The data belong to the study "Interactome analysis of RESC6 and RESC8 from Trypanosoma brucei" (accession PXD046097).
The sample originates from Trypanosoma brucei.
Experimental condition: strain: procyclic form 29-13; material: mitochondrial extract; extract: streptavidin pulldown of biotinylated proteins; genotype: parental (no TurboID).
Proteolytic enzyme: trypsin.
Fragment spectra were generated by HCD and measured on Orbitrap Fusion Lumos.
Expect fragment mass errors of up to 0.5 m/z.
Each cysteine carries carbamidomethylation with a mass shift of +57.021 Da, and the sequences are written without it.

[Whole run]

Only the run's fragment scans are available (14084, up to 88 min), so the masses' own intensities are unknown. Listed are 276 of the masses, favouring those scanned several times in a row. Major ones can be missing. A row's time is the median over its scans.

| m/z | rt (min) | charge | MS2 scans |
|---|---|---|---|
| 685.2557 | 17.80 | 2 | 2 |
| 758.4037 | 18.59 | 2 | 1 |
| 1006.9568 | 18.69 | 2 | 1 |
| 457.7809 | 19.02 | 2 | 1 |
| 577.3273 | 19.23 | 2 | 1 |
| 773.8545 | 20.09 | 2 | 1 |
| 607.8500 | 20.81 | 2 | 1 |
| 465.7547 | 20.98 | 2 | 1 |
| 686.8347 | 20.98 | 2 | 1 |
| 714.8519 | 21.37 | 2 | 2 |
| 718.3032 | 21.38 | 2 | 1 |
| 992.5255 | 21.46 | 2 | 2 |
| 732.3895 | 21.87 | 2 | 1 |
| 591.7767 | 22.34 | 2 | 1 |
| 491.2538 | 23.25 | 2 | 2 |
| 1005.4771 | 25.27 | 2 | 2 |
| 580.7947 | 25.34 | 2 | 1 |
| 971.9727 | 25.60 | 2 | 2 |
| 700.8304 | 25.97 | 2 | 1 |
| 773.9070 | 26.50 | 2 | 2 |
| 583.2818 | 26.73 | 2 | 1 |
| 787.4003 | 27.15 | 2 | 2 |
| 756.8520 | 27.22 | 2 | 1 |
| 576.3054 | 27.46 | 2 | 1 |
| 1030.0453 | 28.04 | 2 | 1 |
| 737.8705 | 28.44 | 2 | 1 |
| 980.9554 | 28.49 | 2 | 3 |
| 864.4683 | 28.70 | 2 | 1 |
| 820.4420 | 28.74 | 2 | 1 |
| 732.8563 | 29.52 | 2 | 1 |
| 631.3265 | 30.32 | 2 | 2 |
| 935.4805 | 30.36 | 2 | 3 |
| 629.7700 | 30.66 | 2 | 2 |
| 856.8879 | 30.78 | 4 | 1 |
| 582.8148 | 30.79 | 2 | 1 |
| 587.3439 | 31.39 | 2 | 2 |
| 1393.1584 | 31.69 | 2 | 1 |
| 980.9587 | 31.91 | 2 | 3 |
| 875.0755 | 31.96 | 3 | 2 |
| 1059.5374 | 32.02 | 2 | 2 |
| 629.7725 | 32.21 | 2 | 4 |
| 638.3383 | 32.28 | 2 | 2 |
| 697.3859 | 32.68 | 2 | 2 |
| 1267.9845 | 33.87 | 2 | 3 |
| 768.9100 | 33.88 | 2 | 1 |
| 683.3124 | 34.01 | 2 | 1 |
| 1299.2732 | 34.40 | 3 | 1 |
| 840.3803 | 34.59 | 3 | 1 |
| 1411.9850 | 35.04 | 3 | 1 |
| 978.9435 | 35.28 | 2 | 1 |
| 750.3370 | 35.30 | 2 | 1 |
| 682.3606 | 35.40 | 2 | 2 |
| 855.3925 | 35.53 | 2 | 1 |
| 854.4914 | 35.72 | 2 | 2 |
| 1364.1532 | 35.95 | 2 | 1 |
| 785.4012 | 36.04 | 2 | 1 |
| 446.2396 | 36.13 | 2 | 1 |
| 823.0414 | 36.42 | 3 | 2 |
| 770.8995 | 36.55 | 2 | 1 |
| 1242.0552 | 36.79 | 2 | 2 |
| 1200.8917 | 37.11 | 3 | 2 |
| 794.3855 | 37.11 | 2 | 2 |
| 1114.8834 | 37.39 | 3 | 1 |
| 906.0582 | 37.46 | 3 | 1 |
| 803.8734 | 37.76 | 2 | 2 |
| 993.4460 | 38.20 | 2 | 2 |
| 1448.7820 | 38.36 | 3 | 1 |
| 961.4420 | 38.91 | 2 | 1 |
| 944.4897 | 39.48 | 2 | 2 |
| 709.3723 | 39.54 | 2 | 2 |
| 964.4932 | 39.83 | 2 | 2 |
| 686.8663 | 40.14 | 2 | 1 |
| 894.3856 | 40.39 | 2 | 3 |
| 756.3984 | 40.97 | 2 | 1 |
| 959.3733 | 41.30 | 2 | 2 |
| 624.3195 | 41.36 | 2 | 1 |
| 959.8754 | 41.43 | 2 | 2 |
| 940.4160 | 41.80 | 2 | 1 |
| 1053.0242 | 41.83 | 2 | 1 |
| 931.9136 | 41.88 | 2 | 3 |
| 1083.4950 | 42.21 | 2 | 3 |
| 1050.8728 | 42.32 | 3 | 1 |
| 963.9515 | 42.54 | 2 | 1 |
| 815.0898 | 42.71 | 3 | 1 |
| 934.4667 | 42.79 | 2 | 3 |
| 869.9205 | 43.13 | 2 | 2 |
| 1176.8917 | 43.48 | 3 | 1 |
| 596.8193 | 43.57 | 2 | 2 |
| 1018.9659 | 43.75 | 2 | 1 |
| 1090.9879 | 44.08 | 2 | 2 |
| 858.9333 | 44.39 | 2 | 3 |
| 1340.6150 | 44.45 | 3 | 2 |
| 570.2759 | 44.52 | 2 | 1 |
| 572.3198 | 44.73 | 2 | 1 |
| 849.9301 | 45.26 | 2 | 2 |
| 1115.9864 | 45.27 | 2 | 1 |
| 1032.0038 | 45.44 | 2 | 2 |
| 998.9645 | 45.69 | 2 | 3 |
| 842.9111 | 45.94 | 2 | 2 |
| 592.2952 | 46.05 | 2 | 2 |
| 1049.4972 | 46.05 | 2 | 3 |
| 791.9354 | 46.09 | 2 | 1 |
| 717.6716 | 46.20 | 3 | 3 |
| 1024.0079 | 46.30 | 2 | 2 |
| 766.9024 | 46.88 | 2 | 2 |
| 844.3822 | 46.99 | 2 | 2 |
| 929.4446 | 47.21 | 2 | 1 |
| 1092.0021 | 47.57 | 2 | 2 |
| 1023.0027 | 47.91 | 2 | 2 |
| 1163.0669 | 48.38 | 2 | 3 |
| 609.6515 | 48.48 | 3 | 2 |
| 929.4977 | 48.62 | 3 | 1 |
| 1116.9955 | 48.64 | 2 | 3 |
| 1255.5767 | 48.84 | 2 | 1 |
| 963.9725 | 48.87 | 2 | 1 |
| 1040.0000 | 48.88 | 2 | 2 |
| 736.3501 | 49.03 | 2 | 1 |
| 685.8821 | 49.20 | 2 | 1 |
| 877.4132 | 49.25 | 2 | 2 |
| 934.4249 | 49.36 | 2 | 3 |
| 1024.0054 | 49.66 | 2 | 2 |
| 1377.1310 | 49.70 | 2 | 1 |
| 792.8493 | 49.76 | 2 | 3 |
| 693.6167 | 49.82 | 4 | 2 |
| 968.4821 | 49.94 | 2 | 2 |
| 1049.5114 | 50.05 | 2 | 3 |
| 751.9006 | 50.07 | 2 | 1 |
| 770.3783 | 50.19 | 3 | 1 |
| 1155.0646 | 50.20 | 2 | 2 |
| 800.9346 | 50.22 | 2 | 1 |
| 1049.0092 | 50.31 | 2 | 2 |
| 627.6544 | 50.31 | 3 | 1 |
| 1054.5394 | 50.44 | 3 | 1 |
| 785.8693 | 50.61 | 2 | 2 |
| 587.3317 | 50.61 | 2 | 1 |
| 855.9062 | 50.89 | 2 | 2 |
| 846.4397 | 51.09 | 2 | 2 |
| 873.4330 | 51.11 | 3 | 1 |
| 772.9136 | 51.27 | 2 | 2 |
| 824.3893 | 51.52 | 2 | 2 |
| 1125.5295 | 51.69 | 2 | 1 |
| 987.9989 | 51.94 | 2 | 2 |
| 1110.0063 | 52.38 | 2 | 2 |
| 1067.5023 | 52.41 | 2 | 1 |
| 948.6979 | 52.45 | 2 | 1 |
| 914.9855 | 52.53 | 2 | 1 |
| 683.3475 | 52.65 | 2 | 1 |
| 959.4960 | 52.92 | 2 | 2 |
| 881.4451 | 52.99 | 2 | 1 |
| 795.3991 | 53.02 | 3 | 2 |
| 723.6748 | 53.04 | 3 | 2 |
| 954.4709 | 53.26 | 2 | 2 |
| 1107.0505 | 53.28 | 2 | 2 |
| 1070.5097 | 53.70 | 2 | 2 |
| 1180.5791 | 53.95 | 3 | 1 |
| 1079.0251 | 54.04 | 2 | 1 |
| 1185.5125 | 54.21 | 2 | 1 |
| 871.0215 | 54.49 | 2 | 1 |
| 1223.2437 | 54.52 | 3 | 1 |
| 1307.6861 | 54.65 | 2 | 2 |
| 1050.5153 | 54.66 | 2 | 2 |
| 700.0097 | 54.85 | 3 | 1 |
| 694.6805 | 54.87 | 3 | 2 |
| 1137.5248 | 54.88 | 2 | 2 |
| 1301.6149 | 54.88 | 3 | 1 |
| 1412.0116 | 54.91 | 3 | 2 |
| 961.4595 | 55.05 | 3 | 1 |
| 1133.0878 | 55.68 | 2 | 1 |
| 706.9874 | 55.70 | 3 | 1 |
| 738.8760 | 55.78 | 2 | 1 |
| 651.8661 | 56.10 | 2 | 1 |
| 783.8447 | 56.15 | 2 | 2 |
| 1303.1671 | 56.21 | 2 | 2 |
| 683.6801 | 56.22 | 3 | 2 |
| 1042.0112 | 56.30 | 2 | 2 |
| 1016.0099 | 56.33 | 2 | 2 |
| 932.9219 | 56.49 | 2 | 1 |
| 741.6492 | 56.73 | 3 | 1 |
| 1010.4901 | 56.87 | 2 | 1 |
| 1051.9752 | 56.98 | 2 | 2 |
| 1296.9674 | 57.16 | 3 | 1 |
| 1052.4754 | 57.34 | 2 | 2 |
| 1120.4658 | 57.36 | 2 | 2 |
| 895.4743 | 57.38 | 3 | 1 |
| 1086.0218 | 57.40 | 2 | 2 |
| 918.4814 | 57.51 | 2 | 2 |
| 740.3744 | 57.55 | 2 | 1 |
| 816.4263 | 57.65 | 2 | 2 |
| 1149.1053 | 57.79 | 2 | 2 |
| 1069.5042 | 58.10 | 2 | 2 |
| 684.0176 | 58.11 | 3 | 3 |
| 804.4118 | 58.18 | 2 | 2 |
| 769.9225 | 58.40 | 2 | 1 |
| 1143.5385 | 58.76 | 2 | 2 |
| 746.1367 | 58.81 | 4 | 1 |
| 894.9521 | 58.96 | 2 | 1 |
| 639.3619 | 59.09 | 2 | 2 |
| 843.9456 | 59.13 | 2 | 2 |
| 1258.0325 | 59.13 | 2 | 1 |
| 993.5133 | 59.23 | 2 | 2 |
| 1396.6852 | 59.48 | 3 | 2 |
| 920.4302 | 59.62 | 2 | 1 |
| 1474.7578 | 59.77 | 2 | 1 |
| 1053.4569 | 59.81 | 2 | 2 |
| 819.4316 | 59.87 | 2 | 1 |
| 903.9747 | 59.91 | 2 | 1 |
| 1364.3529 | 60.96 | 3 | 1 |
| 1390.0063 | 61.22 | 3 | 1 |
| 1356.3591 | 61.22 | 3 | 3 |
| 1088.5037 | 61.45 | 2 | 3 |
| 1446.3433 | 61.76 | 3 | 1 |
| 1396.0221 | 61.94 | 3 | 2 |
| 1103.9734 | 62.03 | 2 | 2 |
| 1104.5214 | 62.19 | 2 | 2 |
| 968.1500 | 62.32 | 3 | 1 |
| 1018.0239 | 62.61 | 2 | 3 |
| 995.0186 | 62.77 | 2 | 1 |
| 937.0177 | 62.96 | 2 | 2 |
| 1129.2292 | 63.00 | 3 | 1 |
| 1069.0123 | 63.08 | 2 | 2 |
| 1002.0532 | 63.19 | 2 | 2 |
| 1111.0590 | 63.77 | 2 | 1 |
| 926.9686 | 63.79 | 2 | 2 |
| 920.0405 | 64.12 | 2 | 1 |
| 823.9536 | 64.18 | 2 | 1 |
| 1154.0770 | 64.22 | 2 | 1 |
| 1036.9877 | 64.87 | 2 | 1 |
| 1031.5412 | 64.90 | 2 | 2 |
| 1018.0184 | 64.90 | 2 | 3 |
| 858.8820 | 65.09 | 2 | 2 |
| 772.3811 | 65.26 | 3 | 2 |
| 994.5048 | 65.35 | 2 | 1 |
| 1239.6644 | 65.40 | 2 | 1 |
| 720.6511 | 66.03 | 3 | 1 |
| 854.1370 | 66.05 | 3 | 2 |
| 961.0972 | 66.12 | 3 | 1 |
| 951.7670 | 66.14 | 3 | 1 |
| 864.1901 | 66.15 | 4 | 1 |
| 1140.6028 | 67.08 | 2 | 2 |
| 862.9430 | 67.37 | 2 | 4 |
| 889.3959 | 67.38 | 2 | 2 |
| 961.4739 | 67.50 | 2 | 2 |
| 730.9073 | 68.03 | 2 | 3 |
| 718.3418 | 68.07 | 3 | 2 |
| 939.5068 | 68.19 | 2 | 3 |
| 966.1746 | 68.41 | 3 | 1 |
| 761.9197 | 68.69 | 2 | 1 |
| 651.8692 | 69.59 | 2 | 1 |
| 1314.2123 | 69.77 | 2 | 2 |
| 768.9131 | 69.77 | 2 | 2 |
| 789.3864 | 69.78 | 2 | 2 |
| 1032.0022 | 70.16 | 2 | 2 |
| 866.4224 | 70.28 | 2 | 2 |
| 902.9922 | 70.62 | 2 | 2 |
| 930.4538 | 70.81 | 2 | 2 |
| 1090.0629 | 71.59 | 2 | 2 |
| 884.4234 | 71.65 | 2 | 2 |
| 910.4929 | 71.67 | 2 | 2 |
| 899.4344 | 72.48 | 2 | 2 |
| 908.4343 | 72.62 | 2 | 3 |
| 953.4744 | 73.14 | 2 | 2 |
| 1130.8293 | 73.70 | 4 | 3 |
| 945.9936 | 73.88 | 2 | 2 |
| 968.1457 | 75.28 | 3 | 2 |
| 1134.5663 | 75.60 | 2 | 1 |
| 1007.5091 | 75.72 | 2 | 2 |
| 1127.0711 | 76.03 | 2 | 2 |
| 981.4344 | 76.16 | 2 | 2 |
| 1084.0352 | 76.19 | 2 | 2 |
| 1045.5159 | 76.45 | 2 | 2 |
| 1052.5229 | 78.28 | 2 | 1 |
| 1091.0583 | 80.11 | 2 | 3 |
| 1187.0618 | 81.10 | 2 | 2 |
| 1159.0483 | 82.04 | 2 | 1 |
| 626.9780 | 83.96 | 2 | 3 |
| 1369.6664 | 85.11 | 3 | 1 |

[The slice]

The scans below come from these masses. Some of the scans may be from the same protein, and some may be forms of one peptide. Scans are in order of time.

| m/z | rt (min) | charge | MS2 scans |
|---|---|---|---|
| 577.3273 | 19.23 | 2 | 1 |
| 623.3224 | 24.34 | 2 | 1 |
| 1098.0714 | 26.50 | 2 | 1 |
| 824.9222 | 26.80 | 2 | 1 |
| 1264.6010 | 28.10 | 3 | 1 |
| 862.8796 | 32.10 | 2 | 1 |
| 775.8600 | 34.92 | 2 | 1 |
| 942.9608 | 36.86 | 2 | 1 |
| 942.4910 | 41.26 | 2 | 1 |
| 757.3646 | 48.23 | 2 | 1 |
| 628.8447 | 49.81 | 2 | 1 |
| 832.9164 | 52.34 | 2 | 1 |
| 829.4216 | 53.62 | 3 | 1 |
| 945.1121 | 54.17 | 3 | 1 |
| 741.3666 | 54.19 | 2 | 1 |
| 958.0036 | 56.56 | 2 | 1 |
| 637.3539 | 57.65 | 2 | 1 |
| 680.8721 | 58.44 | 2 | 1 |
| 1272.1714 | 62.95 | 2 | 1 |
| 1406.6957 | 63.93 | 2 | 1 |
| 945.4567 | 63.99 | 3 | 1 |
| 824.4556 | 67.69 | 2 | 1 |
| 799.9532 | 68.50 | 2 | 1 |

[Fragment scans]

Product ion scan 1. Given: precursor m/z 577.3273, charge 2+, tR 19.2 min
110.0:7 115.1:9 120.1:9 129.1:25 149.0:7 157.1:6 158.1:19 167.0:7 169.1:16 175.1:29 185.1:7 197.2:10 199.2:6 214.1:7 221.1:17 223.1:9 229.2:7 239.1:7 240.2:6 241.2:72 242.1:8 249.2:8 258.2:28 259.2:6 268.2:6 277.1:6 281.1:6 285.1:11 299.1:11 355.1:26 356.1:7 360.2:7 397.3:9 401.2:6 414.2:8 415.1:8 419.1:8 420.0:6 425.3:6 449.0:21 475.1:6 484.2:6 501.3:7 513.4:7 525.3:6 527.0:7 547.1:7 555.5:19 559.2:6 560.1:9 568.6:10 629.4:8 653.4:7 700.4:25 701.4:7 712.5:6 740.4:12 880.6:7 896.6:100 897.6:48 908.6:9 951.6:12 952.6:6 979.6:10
What each peak is: y1 = 175.1 | y4 = 414.2 | y5 = 501.3 | y6 = 629.4 | y7 = 700.4 | y9 = 896.6 | y9 2+ = 449.0 | y10 2+ = 527.0 | b2 = 258.2 | b5 = 525.3 | b6 = 653.4 | b7 = 740.4 | b9 = 908.6 | b10 = 979.6 | y1-H2O = 157.1 | y1-NH3 = 158.1 | y2-NH3 = 229.2 | y4-NH3 = 397.3 | y5-NH3 = 484.2 | b2-NH3 = 241.2 | a7 = 712.5 | a9 = 880.6 | precursor-H2O 2+ = 568.6 | y7 iso1 = 701.4 | y9 iso1 = 897.6
Interpretation: TRPVAQSPAAR
Confidence in the match: confident, 99%

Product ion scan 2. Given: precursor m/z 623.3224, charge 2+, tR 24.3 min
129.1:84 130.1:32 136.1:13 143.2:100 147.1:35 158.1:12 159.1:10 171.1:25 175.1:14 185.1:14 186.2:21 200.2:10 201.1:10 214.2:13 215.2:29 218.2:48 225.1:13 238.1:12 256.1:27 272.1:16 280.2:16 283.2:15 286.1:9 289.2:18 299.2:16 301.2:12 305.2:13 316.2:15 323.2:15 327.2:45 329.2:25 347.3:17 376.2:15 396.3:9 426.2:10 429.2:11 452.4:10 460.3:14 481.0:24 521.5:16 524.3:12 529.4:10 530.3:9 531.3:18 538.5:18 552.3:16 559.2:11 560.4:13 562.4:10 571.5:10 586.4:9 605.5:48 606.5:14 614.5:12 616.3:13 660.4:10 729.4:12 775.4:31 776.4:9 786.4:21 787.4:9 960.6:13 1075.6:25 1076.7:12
What each peak is: y1 = 147.1 | y2 = 218.2 | y3 = 347.3 | y4 = 460.3 | y5 = 531.3 | y6 = 660.4 | y7 = 775.4 | y8 2+ = 452.4 | y9 = 960.6 | y10 = 1075.6 | y10 2+ = 538.5 | b2 = 171.1 | b3 = 286.1 | b6 = 586.4 | b8 = 786.4 | y1-H2O = 129.1 | y2-H2O = 200.2 | y2-NH3 = 201.1 | y3-H2O = 329.2 | a2 = 143.2 | precursor-H2O 2+ = 614.5 | y7 iso1 = 776.4 | b8 iso1 = 787.4 | y10 iso1 = 1076.7
Interpretation: GIDGKDEAIEAK
Confidence in the match: confident, 99%

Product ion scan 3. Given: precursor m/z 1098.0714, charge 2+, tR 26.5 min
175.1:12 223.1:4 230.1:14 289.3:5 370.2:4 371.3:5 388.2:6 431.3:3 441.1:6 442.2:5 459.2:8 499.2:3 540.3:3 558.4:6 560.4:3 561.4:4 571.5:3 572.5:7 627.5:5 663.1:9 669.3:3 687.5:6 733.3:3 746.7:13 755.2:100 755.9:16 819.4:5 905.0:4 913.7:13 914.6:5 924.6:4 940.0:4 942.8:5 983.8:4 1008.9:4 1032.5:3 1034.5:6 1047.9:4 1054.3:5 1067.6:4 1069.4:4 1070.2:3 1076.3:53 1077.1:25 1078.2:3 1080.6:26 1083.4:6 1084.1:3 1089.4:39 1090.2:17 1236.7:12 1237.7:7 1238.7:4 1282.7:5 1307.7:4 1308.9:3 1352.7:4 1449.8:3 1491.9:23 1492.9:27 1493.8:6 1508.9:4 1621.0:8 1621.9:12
What each peak is: y1 = 175.1 | y9 = 913.7 | y12 2+ = 627.5 | y13 2+ = 663.1 | y15 = 1508.9 | y15 2+ = 755.2 | y16 2+ = 819.4 | y19 2+ = 940.0 | b2 = 230.1 | b6 = 558.4 | b7 = 687.5 | b13 = 1282.7 | y12-NH3 = 1236.7 | y13-NH3 = 1307.7 | y15-NH3 = 1491.9 | y16-NH3 = 1621.0 | b6-H2O = 540.3 | b7-H2O = 669.3 | b10-H2O = 924.6 | a5 = 431.3 | precursor-H2O 2+ = 1089.4 | y12-NH3 iso1 = 1237.7 | y13-NH3 iso1 = 1308.9
Interpretation: TQSAAVEPSAPSRPTQQAVGGR
Confidence in the match: confident, 98%

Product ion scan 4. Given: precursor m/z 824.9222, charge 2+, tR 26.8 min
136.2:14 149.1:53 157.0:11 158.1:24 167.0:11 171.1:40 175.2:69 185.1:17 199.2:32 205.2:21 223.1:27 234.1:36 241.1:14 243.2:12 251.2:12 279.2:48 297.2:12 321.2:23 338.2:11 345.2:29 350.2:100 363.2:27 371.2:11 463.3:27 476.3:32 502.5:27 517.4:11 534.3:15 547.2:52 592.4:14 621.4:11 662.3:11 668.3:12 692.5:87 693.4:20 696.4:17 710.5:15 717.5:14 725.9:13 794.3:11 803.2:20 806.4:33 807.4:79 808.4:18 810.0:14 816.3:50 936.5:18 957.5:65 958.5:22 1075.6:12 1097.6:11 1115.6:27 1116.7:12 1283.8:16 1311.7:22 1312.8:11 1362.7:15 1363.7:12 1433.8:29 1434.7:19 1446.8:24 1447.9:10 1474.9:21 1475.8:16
What each peak is: y1 = 175.2 | y2 = 338.2 | y4 = 534.3 | y5 = 621.4 | y6 = 692.5 | y7 = 807.4 | y8 = 936.5 | y9 2+ = 547.2 | y13 2+ = 725.9 | b2 = 199.2 | b9 = 957.5 | b11 = 1115.6 | b13 = 1311.7 | b14 = 1474.9 | y1-NH3 = 158.1 | y2-NH3 = 321.2 | y4-NH3 = 517.4 | y9-NH3 = 1075.6 | b7-NH3 = 696.4 | b11-H2O = 1097.6 | a2 = 171.1 | precursor-H2O 2+ = 816.3 | Y immonium = 136.2 | y6 iso1 = 693.4 | y7 iso1 = 808.4 | b9 iso1 = 958.5 | b11 iso1 = 1116.7 | b13 iso1 = 1312.8 | b14 iso1 = 1475.8
Interpretation: VVAGTEREDASPVYR
Confidence in the match: confident, 99%

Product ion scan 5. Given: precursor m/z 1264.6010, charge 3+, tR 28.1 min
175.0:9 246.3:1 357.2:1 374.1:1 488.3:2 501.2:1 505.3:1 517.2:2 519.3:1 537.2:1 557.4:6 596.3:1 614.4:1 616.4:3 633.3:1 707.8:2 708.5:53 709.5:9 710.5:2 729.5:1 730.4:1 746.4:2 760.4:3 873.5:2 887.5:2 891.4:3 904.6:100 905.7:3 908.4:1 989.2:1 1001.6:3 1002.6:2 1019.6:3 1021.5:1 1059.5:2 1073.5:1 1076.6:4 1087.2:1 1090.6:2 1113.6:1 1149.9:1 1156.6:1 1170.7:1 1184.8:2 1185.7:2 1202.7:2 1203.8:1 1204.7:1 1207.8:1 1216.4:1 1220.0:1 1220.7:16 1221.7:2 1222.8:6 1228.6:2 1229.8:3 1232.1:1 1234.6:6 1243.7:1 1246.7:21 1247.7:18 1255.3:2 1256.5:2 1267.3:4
What each peak is: y1 = 175.0 | y20 2+ = 1220.7 | b8 = 904.6 | y10-NH3 = 1246.7 | b8-NH3 = 887.5 | b8 iso1 = 905.7 | y10-NH3 iso1 = 1247.7
Interpretation: DLQPSAEYCVWLCAKGYEGIWGFWNEEARVR picked at isotope +2
Confidence in the match: tentative, 55%
Lower-ranked matches: IARQALAEHSLGDAHHIDDMHMLVYM[+15.9949]DSERSAR - doubtful, 10%; another sequence or form - doubtful, 35%
More than one sequence is compatible with the scan.

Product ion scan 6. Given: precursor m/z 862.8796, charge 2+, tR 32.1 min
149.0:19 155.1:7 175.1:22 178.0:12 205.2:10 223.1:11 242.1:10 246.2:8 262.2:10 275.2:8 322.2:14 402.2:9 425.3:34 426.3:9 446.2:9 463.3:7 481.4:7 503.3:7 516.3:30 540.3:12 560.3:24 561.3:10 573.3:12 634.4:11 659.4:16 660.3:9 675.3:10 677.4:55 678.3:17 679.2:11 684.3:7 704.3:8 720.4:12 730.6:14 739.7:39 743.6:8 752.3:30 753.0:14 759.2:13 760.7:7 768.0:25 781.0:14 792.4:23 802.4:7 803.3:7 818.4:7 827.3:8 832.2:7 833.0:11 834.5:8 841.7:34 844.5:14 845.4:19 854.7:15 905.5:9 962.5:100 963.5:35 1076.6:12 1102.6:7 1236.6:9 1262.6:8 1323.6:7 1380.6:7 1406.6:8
What each peak is: y1 = 175.1 | y2 = 262.2 | y3 = 425.3 | y4 = 540.3 | y5 = 677.4 | y6 = 792.4 | y7 = 905.5 | y8 = 962.5 | y13 2+ = 760.7 | b2 = 205.2 | b5 = 446.2 | y5-H2O = 659.4 | b8-NH3 = 802.4 | y3 iso1 = 426.3 | y5 iso1 = 678.3 | y8 iso1 = 963.5
Interpretation: FGPGSCRGLDHDYSR picked at isotope +1
Confidence in the match: fairly confident, 90%

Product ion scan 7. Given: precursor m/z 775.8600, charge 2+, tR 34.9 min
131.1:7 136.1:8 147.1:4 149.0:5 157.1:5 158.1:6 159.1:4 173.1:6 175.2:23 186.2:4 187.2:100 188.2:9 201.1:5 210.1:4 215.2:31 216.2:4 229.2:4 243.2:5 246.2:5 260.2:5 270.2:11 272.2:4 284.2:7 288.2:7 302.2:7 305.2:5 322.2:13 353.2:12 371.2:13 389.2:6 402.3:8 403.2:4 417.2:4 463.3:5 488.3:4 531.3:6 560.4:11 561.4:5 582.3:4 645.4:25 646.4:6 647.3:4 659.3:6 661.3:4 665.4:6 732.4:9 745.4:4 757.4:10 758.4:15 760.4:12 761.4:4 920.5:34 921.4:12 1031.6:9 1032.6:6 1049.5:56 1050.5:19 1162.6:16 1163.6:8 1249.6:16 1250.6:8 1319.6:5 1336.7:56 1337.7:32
What each peak is: y1 = 175.2 | y2 = 288.2 | y3 = 402.3 | y4 = 531.3 | y5 = 645.4 | y6 = 760.4 | y7 = 920.5 | y8 = 1049.5 | y9 = 1162.6 | y10 = 1249.6 | y11 = 1336.7 | b2 = 215.2 | b3 = 302.2 | b4 = 389.2 | y1-NH3 = 158.1 | y2-H2O = 270.2 | y8-H2O = 1031.6 | y11-NH3 = 1319.6 | b3-H2O = 284.2 | b4-H2O = 371.2 | a2 = 187.2 | y5 iso1 = 646.4 | y6 iso1 = 761.4 | y7 iso1 = 921.4 | y8 iso1 = 1050.5 | y9 iso1 = 1163.6 | y10 iso1 = 1250.6 | y11 iso1 = 1337.7
Interpretation: TISSIECDNENLR
Confidence in the match: confident, 99%

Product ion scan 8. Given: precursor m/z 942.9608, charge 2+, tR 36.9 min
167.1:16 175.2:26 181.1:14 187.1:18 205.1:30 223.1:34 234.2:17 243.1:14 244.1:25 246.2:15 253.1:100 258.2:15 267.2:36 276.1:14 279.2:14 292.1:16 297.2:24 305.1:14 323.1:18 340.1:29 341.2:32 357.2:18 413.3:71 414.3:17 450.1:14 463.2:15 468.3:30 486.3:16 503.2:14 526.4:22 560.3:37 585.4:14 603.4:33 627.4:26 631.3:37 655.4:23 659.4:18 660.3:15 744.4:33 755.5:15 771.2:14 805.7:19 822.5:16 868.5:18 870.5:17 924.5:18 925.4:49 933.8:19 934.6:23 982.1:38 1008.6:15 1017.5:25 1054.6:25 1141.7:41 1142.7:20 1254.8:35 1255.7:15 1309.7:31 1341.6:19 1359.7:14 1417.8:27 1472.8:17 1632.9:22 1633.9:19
What each peak is: y2 = 276.1 | y3 = 413.3 | y4 = 526.4 | y5 = 627.4 | y6 = 755.5 | y7 = 868.5 | y9 = 1054.6 | y10 = 1141.7 | y11 = 1254.8 | y12 = 1417.8 | y14 = 1632.9 | b2 = 253.1 | b3 = 340.1 | b4 = 468.3 | b5 = 631.3 | b6 = 744.4 | b9 = 1017.5 | b12 = 1359.7 | b13 = 1472.8 | b14 2+ = 805.7 | y2-H2O = 258.2 | b3-NH3 = 323.1 | b12-H2O = 1341.6 | a5 = 603.4 | precursor-H2O 2+ = 933.8 | y3 iso1 = 414.3 | y10 iso1 = 1142.7 | y11 iso1 = 1255.7 | y14 iso1 = 1633.9
Interpretation: HDSQYLSGELQTIHEK
Confidence in the match: confident, 99%

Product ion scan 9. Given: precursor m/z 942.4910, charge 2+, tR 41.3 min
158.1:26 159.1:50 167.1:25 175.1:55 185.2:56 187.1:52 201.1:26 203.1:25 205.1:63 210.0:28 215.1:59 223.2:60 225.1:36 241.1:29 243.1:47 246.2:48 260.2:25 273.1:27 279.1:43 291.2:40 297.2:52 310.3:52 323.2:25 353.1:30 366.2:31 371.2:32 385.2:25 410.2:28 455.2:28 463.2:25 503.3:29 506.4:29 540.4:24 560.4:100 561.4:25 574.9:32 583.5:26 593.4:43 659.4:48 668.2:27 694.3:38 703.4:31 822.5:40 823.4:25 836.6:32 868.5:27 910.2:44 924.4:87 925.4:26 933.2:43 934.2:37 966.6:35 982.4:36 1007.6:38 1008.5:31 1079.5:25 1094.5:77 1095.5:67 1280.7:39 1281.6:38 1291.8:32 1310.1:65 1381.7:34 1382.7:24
What each peak is: y4 = 506.4 | y5 = 593.4 | y14 2+ = 836.6 | b8 = 966.6 | b9 = 1079.5 | b9 2+ = 540.4 | b11 = 1291.8 | a2 = 185.2 | y2 or b3 = 310.3 | precursor-H2O 2+ = 933.2
Interpretation: LVPCRPQDLPDSPVYK
Confidence in the match: leaning, 70%
Lower-ranked matches: another sequence or form - doubtful, 30%

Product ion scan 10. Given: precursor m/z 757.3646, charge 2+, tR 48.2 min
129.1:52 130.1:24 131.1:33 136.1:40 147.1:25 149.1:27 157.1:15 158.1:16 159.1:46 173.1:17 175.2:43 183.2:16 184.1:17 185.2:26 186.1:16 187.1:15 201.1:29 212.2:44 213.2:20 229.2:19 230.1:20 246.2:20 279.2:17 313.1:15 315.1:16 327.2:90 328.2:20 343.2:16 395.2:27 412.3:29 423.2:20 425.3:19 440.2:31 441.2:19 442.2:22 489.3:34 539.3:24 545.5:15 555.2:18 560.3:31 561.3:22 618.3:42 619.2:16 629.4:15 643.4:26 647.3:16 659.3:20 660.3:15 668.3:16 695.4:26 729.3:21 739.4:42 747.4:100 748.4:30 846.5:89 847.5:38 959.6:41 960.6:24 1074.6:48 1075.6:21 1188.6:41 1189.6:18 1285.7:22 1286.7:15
What each peak is: y1 = 175.2 | y4 = 489.3 | y5 = 618.3 | y6 = 747.4 | y7 = 846.5 | y8 = 959.6 | y9 = 1074.6 | y10 = 1188.6 | y11 = 1285.7 | y11 2+ = 643.4 | b2 = 229.2 | b4 = 440.2 | b5 = 555.2 | b6 = 668.3 | y1-H2O = 157.1 | y1-NH3 = 158.1 | y6-H2O = 729.3 | b4-NH3 = 423.2 | a2 = 201.1 | a4 = 412.3 | y5 iso1 = 619.2 | y7 iso1 = 847.5 | y8 iso1 = 960.6 | y9 iso1 = 1075.6 | y10 iso1 = 1189.6 | y11 iso1 = 1286.7
Interpretation: LDPNDLVEEANER
Confidence in the match: confident, 99%

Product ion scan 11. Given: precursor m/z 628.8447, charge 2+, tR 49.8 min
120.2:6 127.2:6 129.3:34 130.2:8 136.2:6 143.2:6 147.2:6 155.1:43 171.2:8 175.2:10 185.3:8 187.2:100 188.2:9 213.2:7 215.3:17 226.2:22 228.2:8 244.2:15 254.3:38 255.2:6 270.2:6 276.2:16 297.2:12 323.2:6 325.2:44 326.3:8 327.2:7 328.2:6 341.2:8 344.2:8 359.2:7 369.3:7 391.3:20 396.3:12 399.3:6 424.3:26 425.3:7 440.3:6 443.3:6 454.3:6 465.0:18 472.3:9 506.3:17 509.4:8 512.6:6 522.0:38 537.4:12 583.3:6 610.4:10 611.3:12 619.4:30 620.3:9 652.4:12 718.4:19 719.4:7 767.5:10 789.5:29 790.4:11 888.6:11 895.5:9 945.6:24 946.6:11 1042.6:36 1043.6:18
What each peak is: y2 = 276.2 | y3 = 391.3 | y4 = 506.3 | y5 = 619.4 | y6 = 718.4 | y7 = 789.5 | y8 = 888.6 | y9 = 945.6 | y10 = 1042.6 | y10 2+ = 522.0 | b2 = 215.3 | b4 = 369.3 | a2 = 187.2 | a4 = 341.2 | a5 = 440.3 | y5 iso1 = 620.3 | y6 iso1 = 719.4 | y7 iso1 = 790.4 | y9 iso1 = 946.6 | y10 iso1 = 1043.6
Interpretation: TLPGVAVLDDKE
Confidence in the match: confident, 99%

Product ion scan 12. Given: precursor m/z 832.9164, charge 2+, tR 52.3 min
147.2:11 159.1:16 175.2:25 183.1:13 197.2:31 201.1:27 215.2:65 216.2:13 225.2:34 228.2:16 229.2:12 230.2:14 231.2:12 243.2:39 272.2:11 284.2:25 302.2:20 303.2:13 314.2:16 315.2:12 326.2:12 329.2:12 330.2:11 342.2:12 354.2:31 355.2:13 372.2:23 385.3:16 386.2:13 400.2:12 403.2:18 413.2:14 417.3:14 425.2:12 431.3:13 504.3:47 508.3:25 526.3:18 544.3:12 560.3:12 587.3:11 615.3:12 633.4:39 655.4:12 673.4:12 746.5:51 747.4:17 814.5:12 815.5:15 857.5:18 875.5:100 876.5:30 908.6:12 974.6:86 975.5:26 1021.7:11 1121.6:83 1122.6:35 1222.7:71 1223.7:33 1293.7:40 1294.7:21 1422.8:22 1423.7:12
What each peak is: y1 = 175.2 | y3 = 417.3 | y4 = 504.3 | y5 = 633.4 | y6 = 746.5 | y7 = 875.5 | y8 = 974.6 | y9 = 1121.6 | y10 = 1222.7 | y11 = 1293.7 | y12 = 1422.8 | b2 = 243.2 | b3 = 372.2 | b5 = 544.3 | y3-NH3 = 400.2 | y5-H2O = 615.3 | y7-H2O = 857.5 | b2-H2O = 225.2 | b3-H2O = 354.2 | b4-H2O = 425.2 | b5-H2O = 526.3 | b6-H2O = 673.4 | a2 = 215.2 | y6 iso1 = 747.4 | y7 iso1 = 876.5 | y8 iso1 = 975.5 | y9 iso1 = 1122.6 | y10 iso1 = 1223.7 | y11 iso1 = 1294.7 | y12 iso1 = 1423.7
Interpretation: ELEATFVELESNQR
Confidence in the match: confident, 99%

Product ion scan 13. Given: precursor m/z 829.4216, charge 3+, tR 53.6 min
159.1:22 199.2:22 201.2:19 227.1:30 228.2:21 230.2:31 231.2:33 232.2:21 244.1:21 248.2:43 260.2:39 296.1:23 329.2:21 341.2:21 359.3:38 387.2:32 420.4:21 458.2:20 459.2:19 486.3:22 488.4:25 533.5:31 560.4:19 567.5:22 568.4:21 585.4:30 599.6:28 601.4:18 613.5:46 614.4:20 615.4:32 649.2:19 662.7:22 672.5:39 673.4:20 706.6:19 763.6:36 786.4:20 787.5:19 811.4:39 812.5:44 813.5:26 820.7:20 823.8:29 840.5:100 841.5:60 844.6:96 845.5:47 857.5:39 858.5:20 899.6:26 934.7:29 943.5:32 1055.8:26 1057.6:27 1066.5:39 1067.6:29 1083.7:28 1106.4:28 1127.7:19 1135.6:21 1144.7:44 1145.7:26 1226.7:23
What each peak is: y2 = 260.2 | y3 = 359.3 | y4 = 488.4 | y5 = 601.4 | y6 = 672.5 | y7 = 787.5 | y8 = 844.6 | y9 = 943.5 | y10 = 1057.6 | y11 = 1144.7 | y20 2+ = 1106.4 | b7 = 857.5 | y3-H2O = 341.2 | y11-NH3 = 1127.7 | b3-H2O = 329.2 | b4-H2O = 458.2 | b7-NH3 = 840.5 | b9-NH3 = 1066.5 | b17-H2O 2+ = 934.7 | a2 = 248.2 | y12-NH3 or b10-NH3 = 1226.7 | precursor-H2O 3+ = 823.8 | y6 iso1 = 673.4 | b7-NH3 iso1 = 841.5 | y8 iso1 = 845.5 | b7 iso1 = 858.5 | b9-NH3 iso1 = 1067.6 | y11 iso1 = 1145.7
Interpretation: QFAERPQPECVSNVGDALEVLK
Confidence in the match: confident, 99%

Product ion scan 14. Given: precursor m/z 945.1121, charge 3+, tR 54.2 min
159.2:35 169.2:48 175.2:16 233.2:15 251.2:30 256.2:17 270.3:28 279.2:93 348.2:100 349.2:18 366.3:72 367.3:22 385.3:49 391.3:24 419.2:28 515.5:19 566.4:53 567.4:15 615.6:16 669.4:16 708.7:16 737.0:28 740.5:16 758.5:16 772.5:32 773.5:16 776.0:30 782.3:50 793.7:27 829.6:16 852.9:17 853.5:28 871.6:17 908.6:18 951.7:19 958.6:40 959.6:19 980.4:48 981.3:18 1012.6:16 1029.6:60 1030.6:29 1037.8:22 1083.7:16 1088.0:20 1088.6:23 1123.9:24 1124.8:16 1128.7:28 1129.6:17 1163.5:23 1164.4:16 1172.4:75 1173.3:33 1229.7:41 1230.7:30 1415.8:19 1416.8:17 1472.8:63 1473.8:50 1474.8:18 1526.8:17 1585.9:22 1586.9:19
What each peak is: y1 = 175.2 | y23 3+ = 669.4 | y26 3+ = 740.5 | b6 = 515.5 | b9 = 772.5 | b10 = 829.6 | b27 2+ = 1088.0 | b12-H2O = 1012.6
Interpretation: GNKTGGTGVGNSGGASGNETGSGGVGGGNANKR
Confidence in the match: fairly confident, 90%

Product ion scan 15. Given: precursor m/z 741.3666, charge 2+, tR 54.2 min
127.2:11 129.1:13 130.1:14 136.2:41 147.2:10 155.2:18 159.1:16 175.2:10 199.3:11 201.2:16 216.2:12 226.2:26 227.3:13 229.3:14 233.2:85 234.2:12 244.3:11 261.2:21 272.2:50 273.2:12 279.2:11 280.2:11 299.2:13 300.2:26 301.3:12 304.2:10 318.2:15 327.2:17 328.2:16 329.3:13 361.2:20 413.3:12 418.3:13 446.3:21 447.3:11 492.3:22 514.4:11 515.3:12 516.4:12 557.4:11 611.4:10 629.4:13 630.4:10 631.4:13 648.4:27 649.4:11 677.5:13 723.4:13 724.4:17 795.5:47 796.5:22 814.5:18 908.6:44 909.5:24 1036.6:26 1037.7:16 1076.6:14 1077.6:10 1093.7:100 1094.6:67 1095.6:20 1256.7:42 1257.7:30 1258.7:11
What each peak is: y2 = 280.2 | y4 = 492.3 | y5 = 648.4 | y6 = 795.5 | y7 = 908.6 | y8 = 1036.6 | y9 = 1093.7 | y10 = 1256.7 | y11 2+ = 677.5 | b2 = 129.1 | b3 = 226.2 | b5 = 446.3 | y5-NH3 = 631.4 | y9-NH3 = 1076.6 | b6-NH3 = 557.4 | a4 = 361.2 | a5 = 418.3 | Y immonium = 136.2 | y5 iso1 = 649.4 | y6 iso1 = 796.5 | y7 iso1 = 909.5 | y8 iso1 = 1037.7 | y9-NH3 iso1 = 1077.6 | y9 iso1 = 1094.6 | y10 iso1 = 1257.7
Interpretation: AGPYGQIFRPDNF
Confidence in the match: confident, 99%

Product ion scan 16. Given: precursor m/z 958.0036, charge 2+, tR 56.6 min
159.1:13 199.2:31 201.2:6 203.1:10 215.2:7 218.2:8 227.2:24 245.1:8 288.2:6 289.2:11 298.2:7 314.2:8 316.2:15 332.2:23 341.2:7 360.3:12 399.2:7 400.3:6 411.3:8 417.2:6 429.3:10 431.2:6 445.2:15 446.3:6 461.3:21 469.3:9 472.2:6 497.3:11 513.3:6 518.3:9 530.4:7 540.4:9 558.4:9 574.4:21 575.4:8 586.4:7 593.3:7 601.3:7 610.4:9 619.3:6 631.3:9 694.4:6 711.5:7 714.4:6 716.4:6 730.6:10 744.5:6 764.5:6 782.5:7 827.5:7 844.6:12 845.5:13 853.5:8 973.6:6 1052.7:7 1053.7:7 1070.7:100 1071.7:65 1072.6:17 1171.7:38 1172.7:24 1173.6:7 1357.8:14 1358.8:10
What each peak is: y2 = 218.2 | y3 = 289.2 | y4 = 360.3 | y5 = 461.3 | y6 = 574.4 | y8 = 730.6 | y9 = 844.6 | y10 = 973.6 | y11 = 1070.7 | y12 = 1171.7 | y12 2+ = 586.4 | y13 = 1357.8 | b2 = 227.2 | b3 = 314.2 | b4 = 429.3 | b5 = 558.4 | b6 = 744.5 | b7 = 845.5 | y2-NH3 = 201.2 | y11-H2O = 1052.7 | b4-H2O = 411.3 | b5-H2O = 540.4 | a2 = 199.2 | a5 = 530.4 | a6 = 716.4 | W immonium = 159.1 | y6 iso1 = 575.4 | y12 iso1 = 1172.7 | y13 iso1 = 1358.8
Interpretation: LLSDEWTPENGVLTAAAK
Confidence in the match: confident, 99%

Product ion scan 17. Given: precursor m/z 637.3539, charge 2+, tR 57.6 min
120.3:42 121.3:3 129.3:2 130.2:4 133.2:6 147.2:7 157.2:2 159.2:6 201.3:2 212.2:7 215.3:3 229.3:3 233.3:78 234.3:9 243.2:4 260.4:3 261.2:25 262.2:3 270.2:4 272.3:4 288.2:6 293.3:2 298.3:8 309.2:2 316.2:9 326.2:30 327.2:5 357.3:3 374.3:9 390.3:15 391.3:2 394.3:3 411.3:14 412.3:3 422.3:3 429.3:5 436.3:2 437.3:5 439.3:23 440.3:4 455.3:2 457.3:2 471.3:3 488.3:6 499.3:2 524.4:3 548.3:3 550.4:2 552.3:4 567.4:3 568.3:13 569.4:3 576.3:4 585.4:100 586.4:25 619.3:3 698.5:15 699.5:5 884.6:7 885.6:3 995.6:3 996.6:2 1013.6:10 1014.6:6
What each peak is: y1 = 147.2 | y3 = 374.3 | y4 = 488.3 | y5 = 585.4 | y5 2+ = 293.3 | y6 = 698.5 | y7 = 884.6 | y8 = 1013.6 | b2 = 261.2 | b3 = 390.3 | b4 = 576.3 | b8 = 1014.6 | y1-H2O = 129.3 | y1-NH3 = 130.2 | y3-NH3 = 357.3 | y4-NH3 = 471.3 | y5-H2O = 567.4 | y5-NH3 = 568.3 | y8-H2O = 995.6 | a2 = 233.3 | a4 = 548.3 | W immonium = 159.2 | b3 iso1 = 391.3 | y5-NH3 iso1 = 569.4 | y5 iso1 = 586.4 | y6 iso1 = 699.5 | y7 iso1 = 885.6
Interpretation: FIEWIPNNIK
Confidence in the match: confident, 99%

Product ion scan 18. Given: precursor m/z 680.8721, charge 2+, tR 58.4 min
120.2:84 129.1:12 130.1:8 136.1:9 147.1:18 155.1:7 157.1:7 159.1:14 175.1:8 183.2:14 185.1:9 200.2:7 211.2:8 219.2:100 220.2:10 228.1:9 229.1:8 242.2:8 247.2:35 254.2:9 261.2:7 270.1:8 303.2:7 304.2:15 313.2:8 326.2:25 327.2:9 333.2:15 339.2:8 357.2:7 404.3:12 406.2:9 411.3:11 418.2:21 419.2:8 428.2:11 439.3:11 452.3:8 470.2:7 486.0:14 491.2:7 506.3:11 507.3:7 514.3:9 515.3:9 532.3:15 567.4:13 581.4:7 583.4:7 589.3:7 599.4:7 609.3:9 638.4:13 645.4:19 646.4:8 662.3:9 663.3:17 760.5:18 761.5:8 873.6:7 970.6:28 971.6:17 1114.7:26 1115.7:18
What each peak is: y1 = 147.1 | y2 = 333.2 | y3 = 404.3 | y4 = 532.3 | y5 = 645.4 | y6 = 760.5 | y7 = 873.6 | y8 = 970.6 | y8 2+ = 486.0 | y10 = 1114.7 | b2 = 247.2 | b3 = 304.2 | y1-H2O = 129.1 | y4-H2O = 514.3 | y4-NH3 = 515.3 | b5-H2O = 470.2 | b6-H2O = 583.4 | a2 = 219.2 | W immonium = 159.1 | y5 iso1 = 646.4 | y6 iso1 = 761.5 | y8 iso1 = 971.6 | y10 iso1 = 1115.7
Interpretation: FVGSPIDIQAWK
Confidence in the match: confident, 99%

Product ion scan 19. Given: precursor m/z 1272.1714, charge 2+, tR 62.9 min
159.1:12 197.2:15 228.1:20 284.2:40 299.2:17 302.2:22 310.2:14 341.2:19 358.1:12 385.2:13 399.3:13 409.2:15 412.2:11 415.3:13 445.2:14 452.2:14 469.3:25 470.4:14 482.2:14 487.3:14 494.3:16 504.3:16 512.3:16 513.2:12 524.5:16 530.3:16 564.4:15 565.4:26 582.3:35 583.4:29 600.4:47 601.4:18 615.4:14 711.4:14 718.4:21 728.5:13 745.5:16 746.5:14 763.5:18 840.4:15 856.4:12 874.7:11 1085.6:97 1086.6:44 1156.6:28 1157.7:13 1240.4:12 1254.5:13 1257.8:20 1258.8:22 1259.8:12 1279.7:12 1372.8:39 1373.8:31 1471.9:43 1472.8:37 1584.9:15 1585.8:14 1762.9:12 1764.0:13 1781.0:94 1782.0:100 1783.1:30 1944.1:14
What each peak is: y4 = 504.3 | y6 = 745.5 | y7 = 874.7 | y9 = 1085.6 | y10 = 1156.6 | y11 = 1257.8 | y12 = 1372.8 | y13 = 1471.9 | y14 = 1584.9 | y16 = 1781.0 | y17 = 1944.1 | b3 = 302.2 | b4 = 415.3 | b6 = 600.4 | b7 = 763.5 | y4-NH3 = 487.3 | y6-NH3 = 728.5 | y16-H2O = 1762.9 | b3-H2O = 284.2 | b5-NH3 = 512.3 | b6-H2O = 582.3 | a12 = 1258.8 | b6 iso1 = 601.4 | y9 iso1 = 1086.6 | y10 iso1 = 1157.7 | y12 iso1 = 1373.8 | y13 iso1 = 1472.8 | y14 iso1 = 1585.8 | y16 iso1 = 1782.0
Interpretation: STLLNAYPVIVDTAPNEQIEEVK
Confidence in the match: confident, 99%

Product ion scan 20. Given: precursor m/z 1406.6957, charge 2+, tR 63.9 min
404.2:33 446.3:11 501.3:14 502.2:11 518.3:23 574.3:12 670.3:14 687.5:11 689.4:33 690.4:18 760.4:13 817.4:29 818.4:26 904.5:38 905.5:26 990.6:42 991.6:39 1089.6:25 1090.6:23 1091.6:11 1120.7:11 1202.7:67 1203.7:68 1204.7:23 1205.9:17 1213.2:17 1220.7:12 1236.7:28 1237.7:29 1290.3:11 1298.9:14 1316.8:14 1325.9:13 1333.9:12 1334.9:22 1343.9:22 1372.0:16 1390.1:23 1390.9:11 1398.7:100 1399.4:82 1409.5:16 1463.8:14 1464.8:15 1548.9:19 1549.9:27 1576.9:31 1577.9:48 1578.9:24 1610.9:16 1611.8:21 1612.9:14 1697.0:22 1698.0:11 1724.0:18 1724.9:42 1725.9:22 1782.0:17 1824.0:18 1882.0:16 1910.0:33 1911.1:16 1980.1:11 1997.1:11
What each peak is: y3 = 404.2 | y4 = 518.3 | y6 = 689.4 | y7 = 760.4 | y9 = 904.5 | y11 = 1089.6 | y12 = 1236.7 | y15 = 1610.9 | y16 = 1725.9 | b5 = 446.3 | b6 = 574.3 | b7 = 687.5 | b9 = 990.6 | b11 = 1202.7 | b12 = 1316.8 | b13 = 1463.8 | b14 = 1576.9 | b15 = 1724.0 | y4-NH3 = 501.3 | y22-H2O 2+ = 1203.7 | b7-NH3 = 670.3 | a14 = 1548.9 | y8 or b8-NH3 = 817.4 | b25 2+ or y24-H2O 2+ = 1333.9 | precursor-NH3 2+ = 1398.7 | y6 iso1 = 690.4 | y9 iso1 = 905.5 | b13 iso1 = 1464.8
Interpretation: AGPYGQIFRPDNFIFGQSGAGNNWAK
Confidence in the match: confident, 99%

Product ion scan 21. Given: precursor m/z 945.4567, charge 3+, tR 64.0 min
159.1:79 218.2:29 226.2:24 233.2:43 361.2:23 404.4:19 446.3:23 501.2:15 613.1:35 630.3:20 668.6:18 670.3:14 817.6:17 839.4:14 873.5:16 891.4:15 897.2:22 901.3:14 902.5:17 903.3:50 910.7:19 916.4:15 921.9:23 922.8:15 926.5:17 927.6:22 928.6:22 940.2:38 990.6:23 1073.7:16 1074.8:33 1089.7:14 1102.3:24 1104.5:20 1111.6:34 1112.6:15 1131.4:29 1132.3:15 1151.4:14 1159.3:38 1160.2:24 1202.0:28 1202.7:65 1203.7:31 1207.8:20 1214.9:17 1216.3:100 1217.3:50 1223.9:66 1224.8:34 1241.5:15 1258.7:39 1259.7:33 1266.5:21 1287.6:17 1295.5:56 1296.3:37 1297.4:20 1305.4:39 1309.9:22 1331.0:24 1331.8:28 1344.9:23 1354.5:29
What each peak is: none made
Interpretation: none found

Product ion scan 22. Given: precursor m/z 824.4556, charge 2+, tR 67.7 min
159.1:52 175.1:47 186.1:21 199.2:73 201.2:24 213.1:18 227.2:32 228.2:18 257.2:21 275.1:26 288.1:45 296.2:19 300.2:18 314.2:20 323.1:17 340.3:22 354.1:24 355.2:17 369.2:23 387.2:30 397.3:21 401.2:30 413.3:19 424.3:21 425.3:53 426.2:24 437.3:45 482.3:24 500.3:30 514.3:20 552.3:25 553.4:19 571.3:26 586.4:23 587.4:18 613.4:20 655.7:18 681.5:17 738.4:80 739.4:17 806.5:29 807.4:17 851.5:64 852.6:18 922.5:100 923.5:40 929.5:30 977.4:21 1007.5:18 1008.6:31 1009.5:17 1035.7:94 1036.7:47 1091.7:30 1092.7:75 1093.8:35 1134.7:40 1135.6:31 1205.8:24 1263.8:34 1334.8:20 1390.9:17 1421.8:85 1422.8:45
What each peak is: y1 = 175.1 | y3 = 437.3 | y4 = 552.3 | y5 = 681.5 | y6 = 738.4 | y7 = 851.5 | y8 = 922.5 | y9 = 1035.7 | y10 = 1134.7 | y11 = 1263.8 | y12 = 1334.8 | y13 = 1421.8 | b2 = 227.2 | b3 = 314.2 | b5 = 514.3 | b6 = 613.4 | y2-NH3 = 257.2 | b3-H2O = 296.2 | a2 = 199.2 | y6 iso1 = 739.4 | y7 iso1 = 852.6 | y8 iso1 = 923.5 | y9 iso1 = 1036.7 | y10 iso1 = 1135.6 | y13 iso1 = 1422.8
Interpretation: LISAEVLAIGEDYVR
Confidence in the match: confident, 99%

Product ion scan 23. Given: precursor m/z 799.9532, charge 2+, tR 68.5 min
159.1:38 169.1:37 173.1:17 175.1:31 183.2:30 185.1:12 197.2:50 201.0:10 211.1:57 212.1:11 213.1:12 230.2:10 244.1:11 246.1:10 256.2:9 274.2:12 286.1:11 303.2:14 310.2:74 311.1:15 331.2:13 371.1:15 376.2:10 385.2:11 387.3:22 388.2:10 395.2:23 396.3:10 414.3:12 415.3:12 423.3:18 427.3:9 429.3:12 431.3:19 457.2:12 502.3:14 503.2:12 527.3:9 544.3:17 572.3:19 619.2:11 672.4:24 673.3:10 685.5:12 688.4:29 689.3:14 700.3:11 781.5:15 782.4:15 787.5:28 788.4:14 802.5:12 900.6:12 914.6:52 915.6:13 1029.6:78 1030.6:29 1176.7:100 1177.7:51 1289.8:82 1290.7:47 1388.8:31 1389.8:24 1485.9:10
What each peak is: y1 = 175.1 | y2 = 303.2 | y3 = 431.3 | y4 = 544.3 | y5 = 672.4 | y7 = 914.6 | y8 = 1029.6 | y9 = 1176.7 | y10 = 1289.8 | y11 = 1388.8 | y12 = 1485.9 | b2 = 211.1 | b3 = 310.2 | b4 = 423.3 | b6 = 685.5 | y2-NH3 = 286.1 | y3-NH3 = 414.3 | y4-NH3 = 527.3 | a2 = 183.2 | y5 iso1 = 673.3 | y7 iso1 = 915.6 | y8 iso1 = 1030.6 | y9 iso1 = 1177.7 | y10 iso1 = 1290.7 | y11 iso1 = 1389.8
Interpretation: LPVLFDIEQIQQR
Confidence in the match: confident, 99%

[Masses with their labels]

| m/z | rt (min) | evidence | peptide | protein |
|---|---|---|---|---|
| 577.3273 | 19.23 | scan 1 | TRPVAQSPAAR | Flagellar Member 7 (Q380Z7) |
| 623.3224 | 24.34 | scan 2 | GIDGKDEAIEAK | Dihydrolipoyl dehydrogenase (Q04933) |
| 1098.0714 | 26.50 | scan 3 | TQSAAVEPSAPSRPTQQAVGGR | Flagellar Member 7 (Q380Z7) |
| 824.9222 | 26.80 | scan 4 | VVAGTEREDASPVYR | Fatty acyl CoA synthetase, putative (Q38BS1) |
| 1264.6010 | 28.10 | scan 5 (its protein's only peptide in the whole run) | DLQPSAEYCVWLCAKGYEGIWGFWNEEARVR picked at isotope +2 (uncertain) | Fibronectin type-III domain-containing protein (Q38FX4), if the peptide is right (rests on one peptide) |
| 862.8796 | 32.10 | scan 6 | FGPGSCRGLDHDYSR picked at isotope +1 | - |
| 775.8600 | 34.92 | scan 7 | TISSIECDNENLR | Tb05.45E22.830 |
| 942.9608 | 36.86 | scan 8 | HDSQYLSGELQTIHEK | Tb05.45E22.830 |
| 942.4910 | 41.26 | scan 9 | LVPCRPQDLPDSPVYK (uncertain) | 30J2.85, if the peptide is right |
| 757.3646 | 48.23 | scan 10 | LDPNDLVEEANER | 30J2.85 |
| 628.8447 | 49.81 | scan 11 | TLPGVAVLDDKE | Phosphoglycerate kinase A (P08892) |
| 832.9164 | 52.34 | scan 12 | ELEATFVELESNQR | Tb05.45E22.830 |
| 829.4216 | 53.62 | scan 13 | QFAERPQPECVSNVGDALEVLK | Flagellar Member 7 (Q380Z7) |
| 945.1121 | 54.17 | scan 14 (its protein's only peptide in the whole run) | GNKTGGTGVGNSGGASGNETGSGGVGGGNANKR | Tb07.27M11.990 (rests on one peptide) |
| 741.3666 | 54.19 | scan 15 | AGPYGQIFRPDNF | Tubulin beta chain (Q4GYY6) |
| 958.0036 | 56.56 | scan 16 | LLSDEWTPENGVLTAAAK | Fatty acyl CoA synthetase, putative (Q38BS1) |
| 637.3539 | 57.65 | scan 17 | FIEWIPNNIK | Tubulin beta chain (Q4GYY6) |
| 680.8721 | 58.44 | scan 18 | FVGSPIDIQAWK | 30J2.85 |
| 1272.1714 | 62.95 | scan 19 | STLLNAYPVIVDTAPNEQIEEVK | 30J2.85 |
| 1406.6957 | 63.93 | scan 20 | AGPYGQIFRPDNFIFGQSGAGNNWAK | Tubulin beta chain (Q4GYY6) |
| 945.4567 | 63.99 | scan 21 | unknown | - |
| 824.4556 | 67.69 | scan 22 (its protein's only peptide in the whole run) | LISAEVLAIGEDYVR | Fibronectin type-III domain-containing protein (Q38FX4) (rests on one peptide) |
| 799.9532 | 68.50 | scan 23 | LPVLFDIEQIQQR | 30J2.85 |

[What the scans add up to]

- Scans 1, 3 and 13: 3 peptides of Flagellar Member 7 (Tb11.01.8650, Q380Z7). These scans cover residues 551-572, 586-596 and 1645-1666 of its 2059 residues.
- Scans 4 and 16: 2 peptides of Fatty acyl CoA synthetase, putative (Tb10.70.4200, Q38BS1). These scans cover residues 35-49 and 664-681 of its 703 residues.
- Scans 7, 8 and 12: 3 peptides of Paraflagellar rod component Par4, putative (Tb05.45E22.830, Q57Z01). These scans cover residues 143-155, 301-316 and 334-347 of its 579 residues.
- Scans 10, 18, 19 and 23: 4 peptides of Dynein heavy chain, putative (30J2.85, Q585U4). These scans cover residues 730-742, 2965-2987, 3170-3181 and 3980-3992 of its 4246 residues. Scan 9 may belong here too.
- Scans 15, 17 and 20: 3 peptides of Tubulin beta chain (TB927.1.2330, Q4GYY6). These scans cover residues 78-103 and 341-350 of its 442 residues.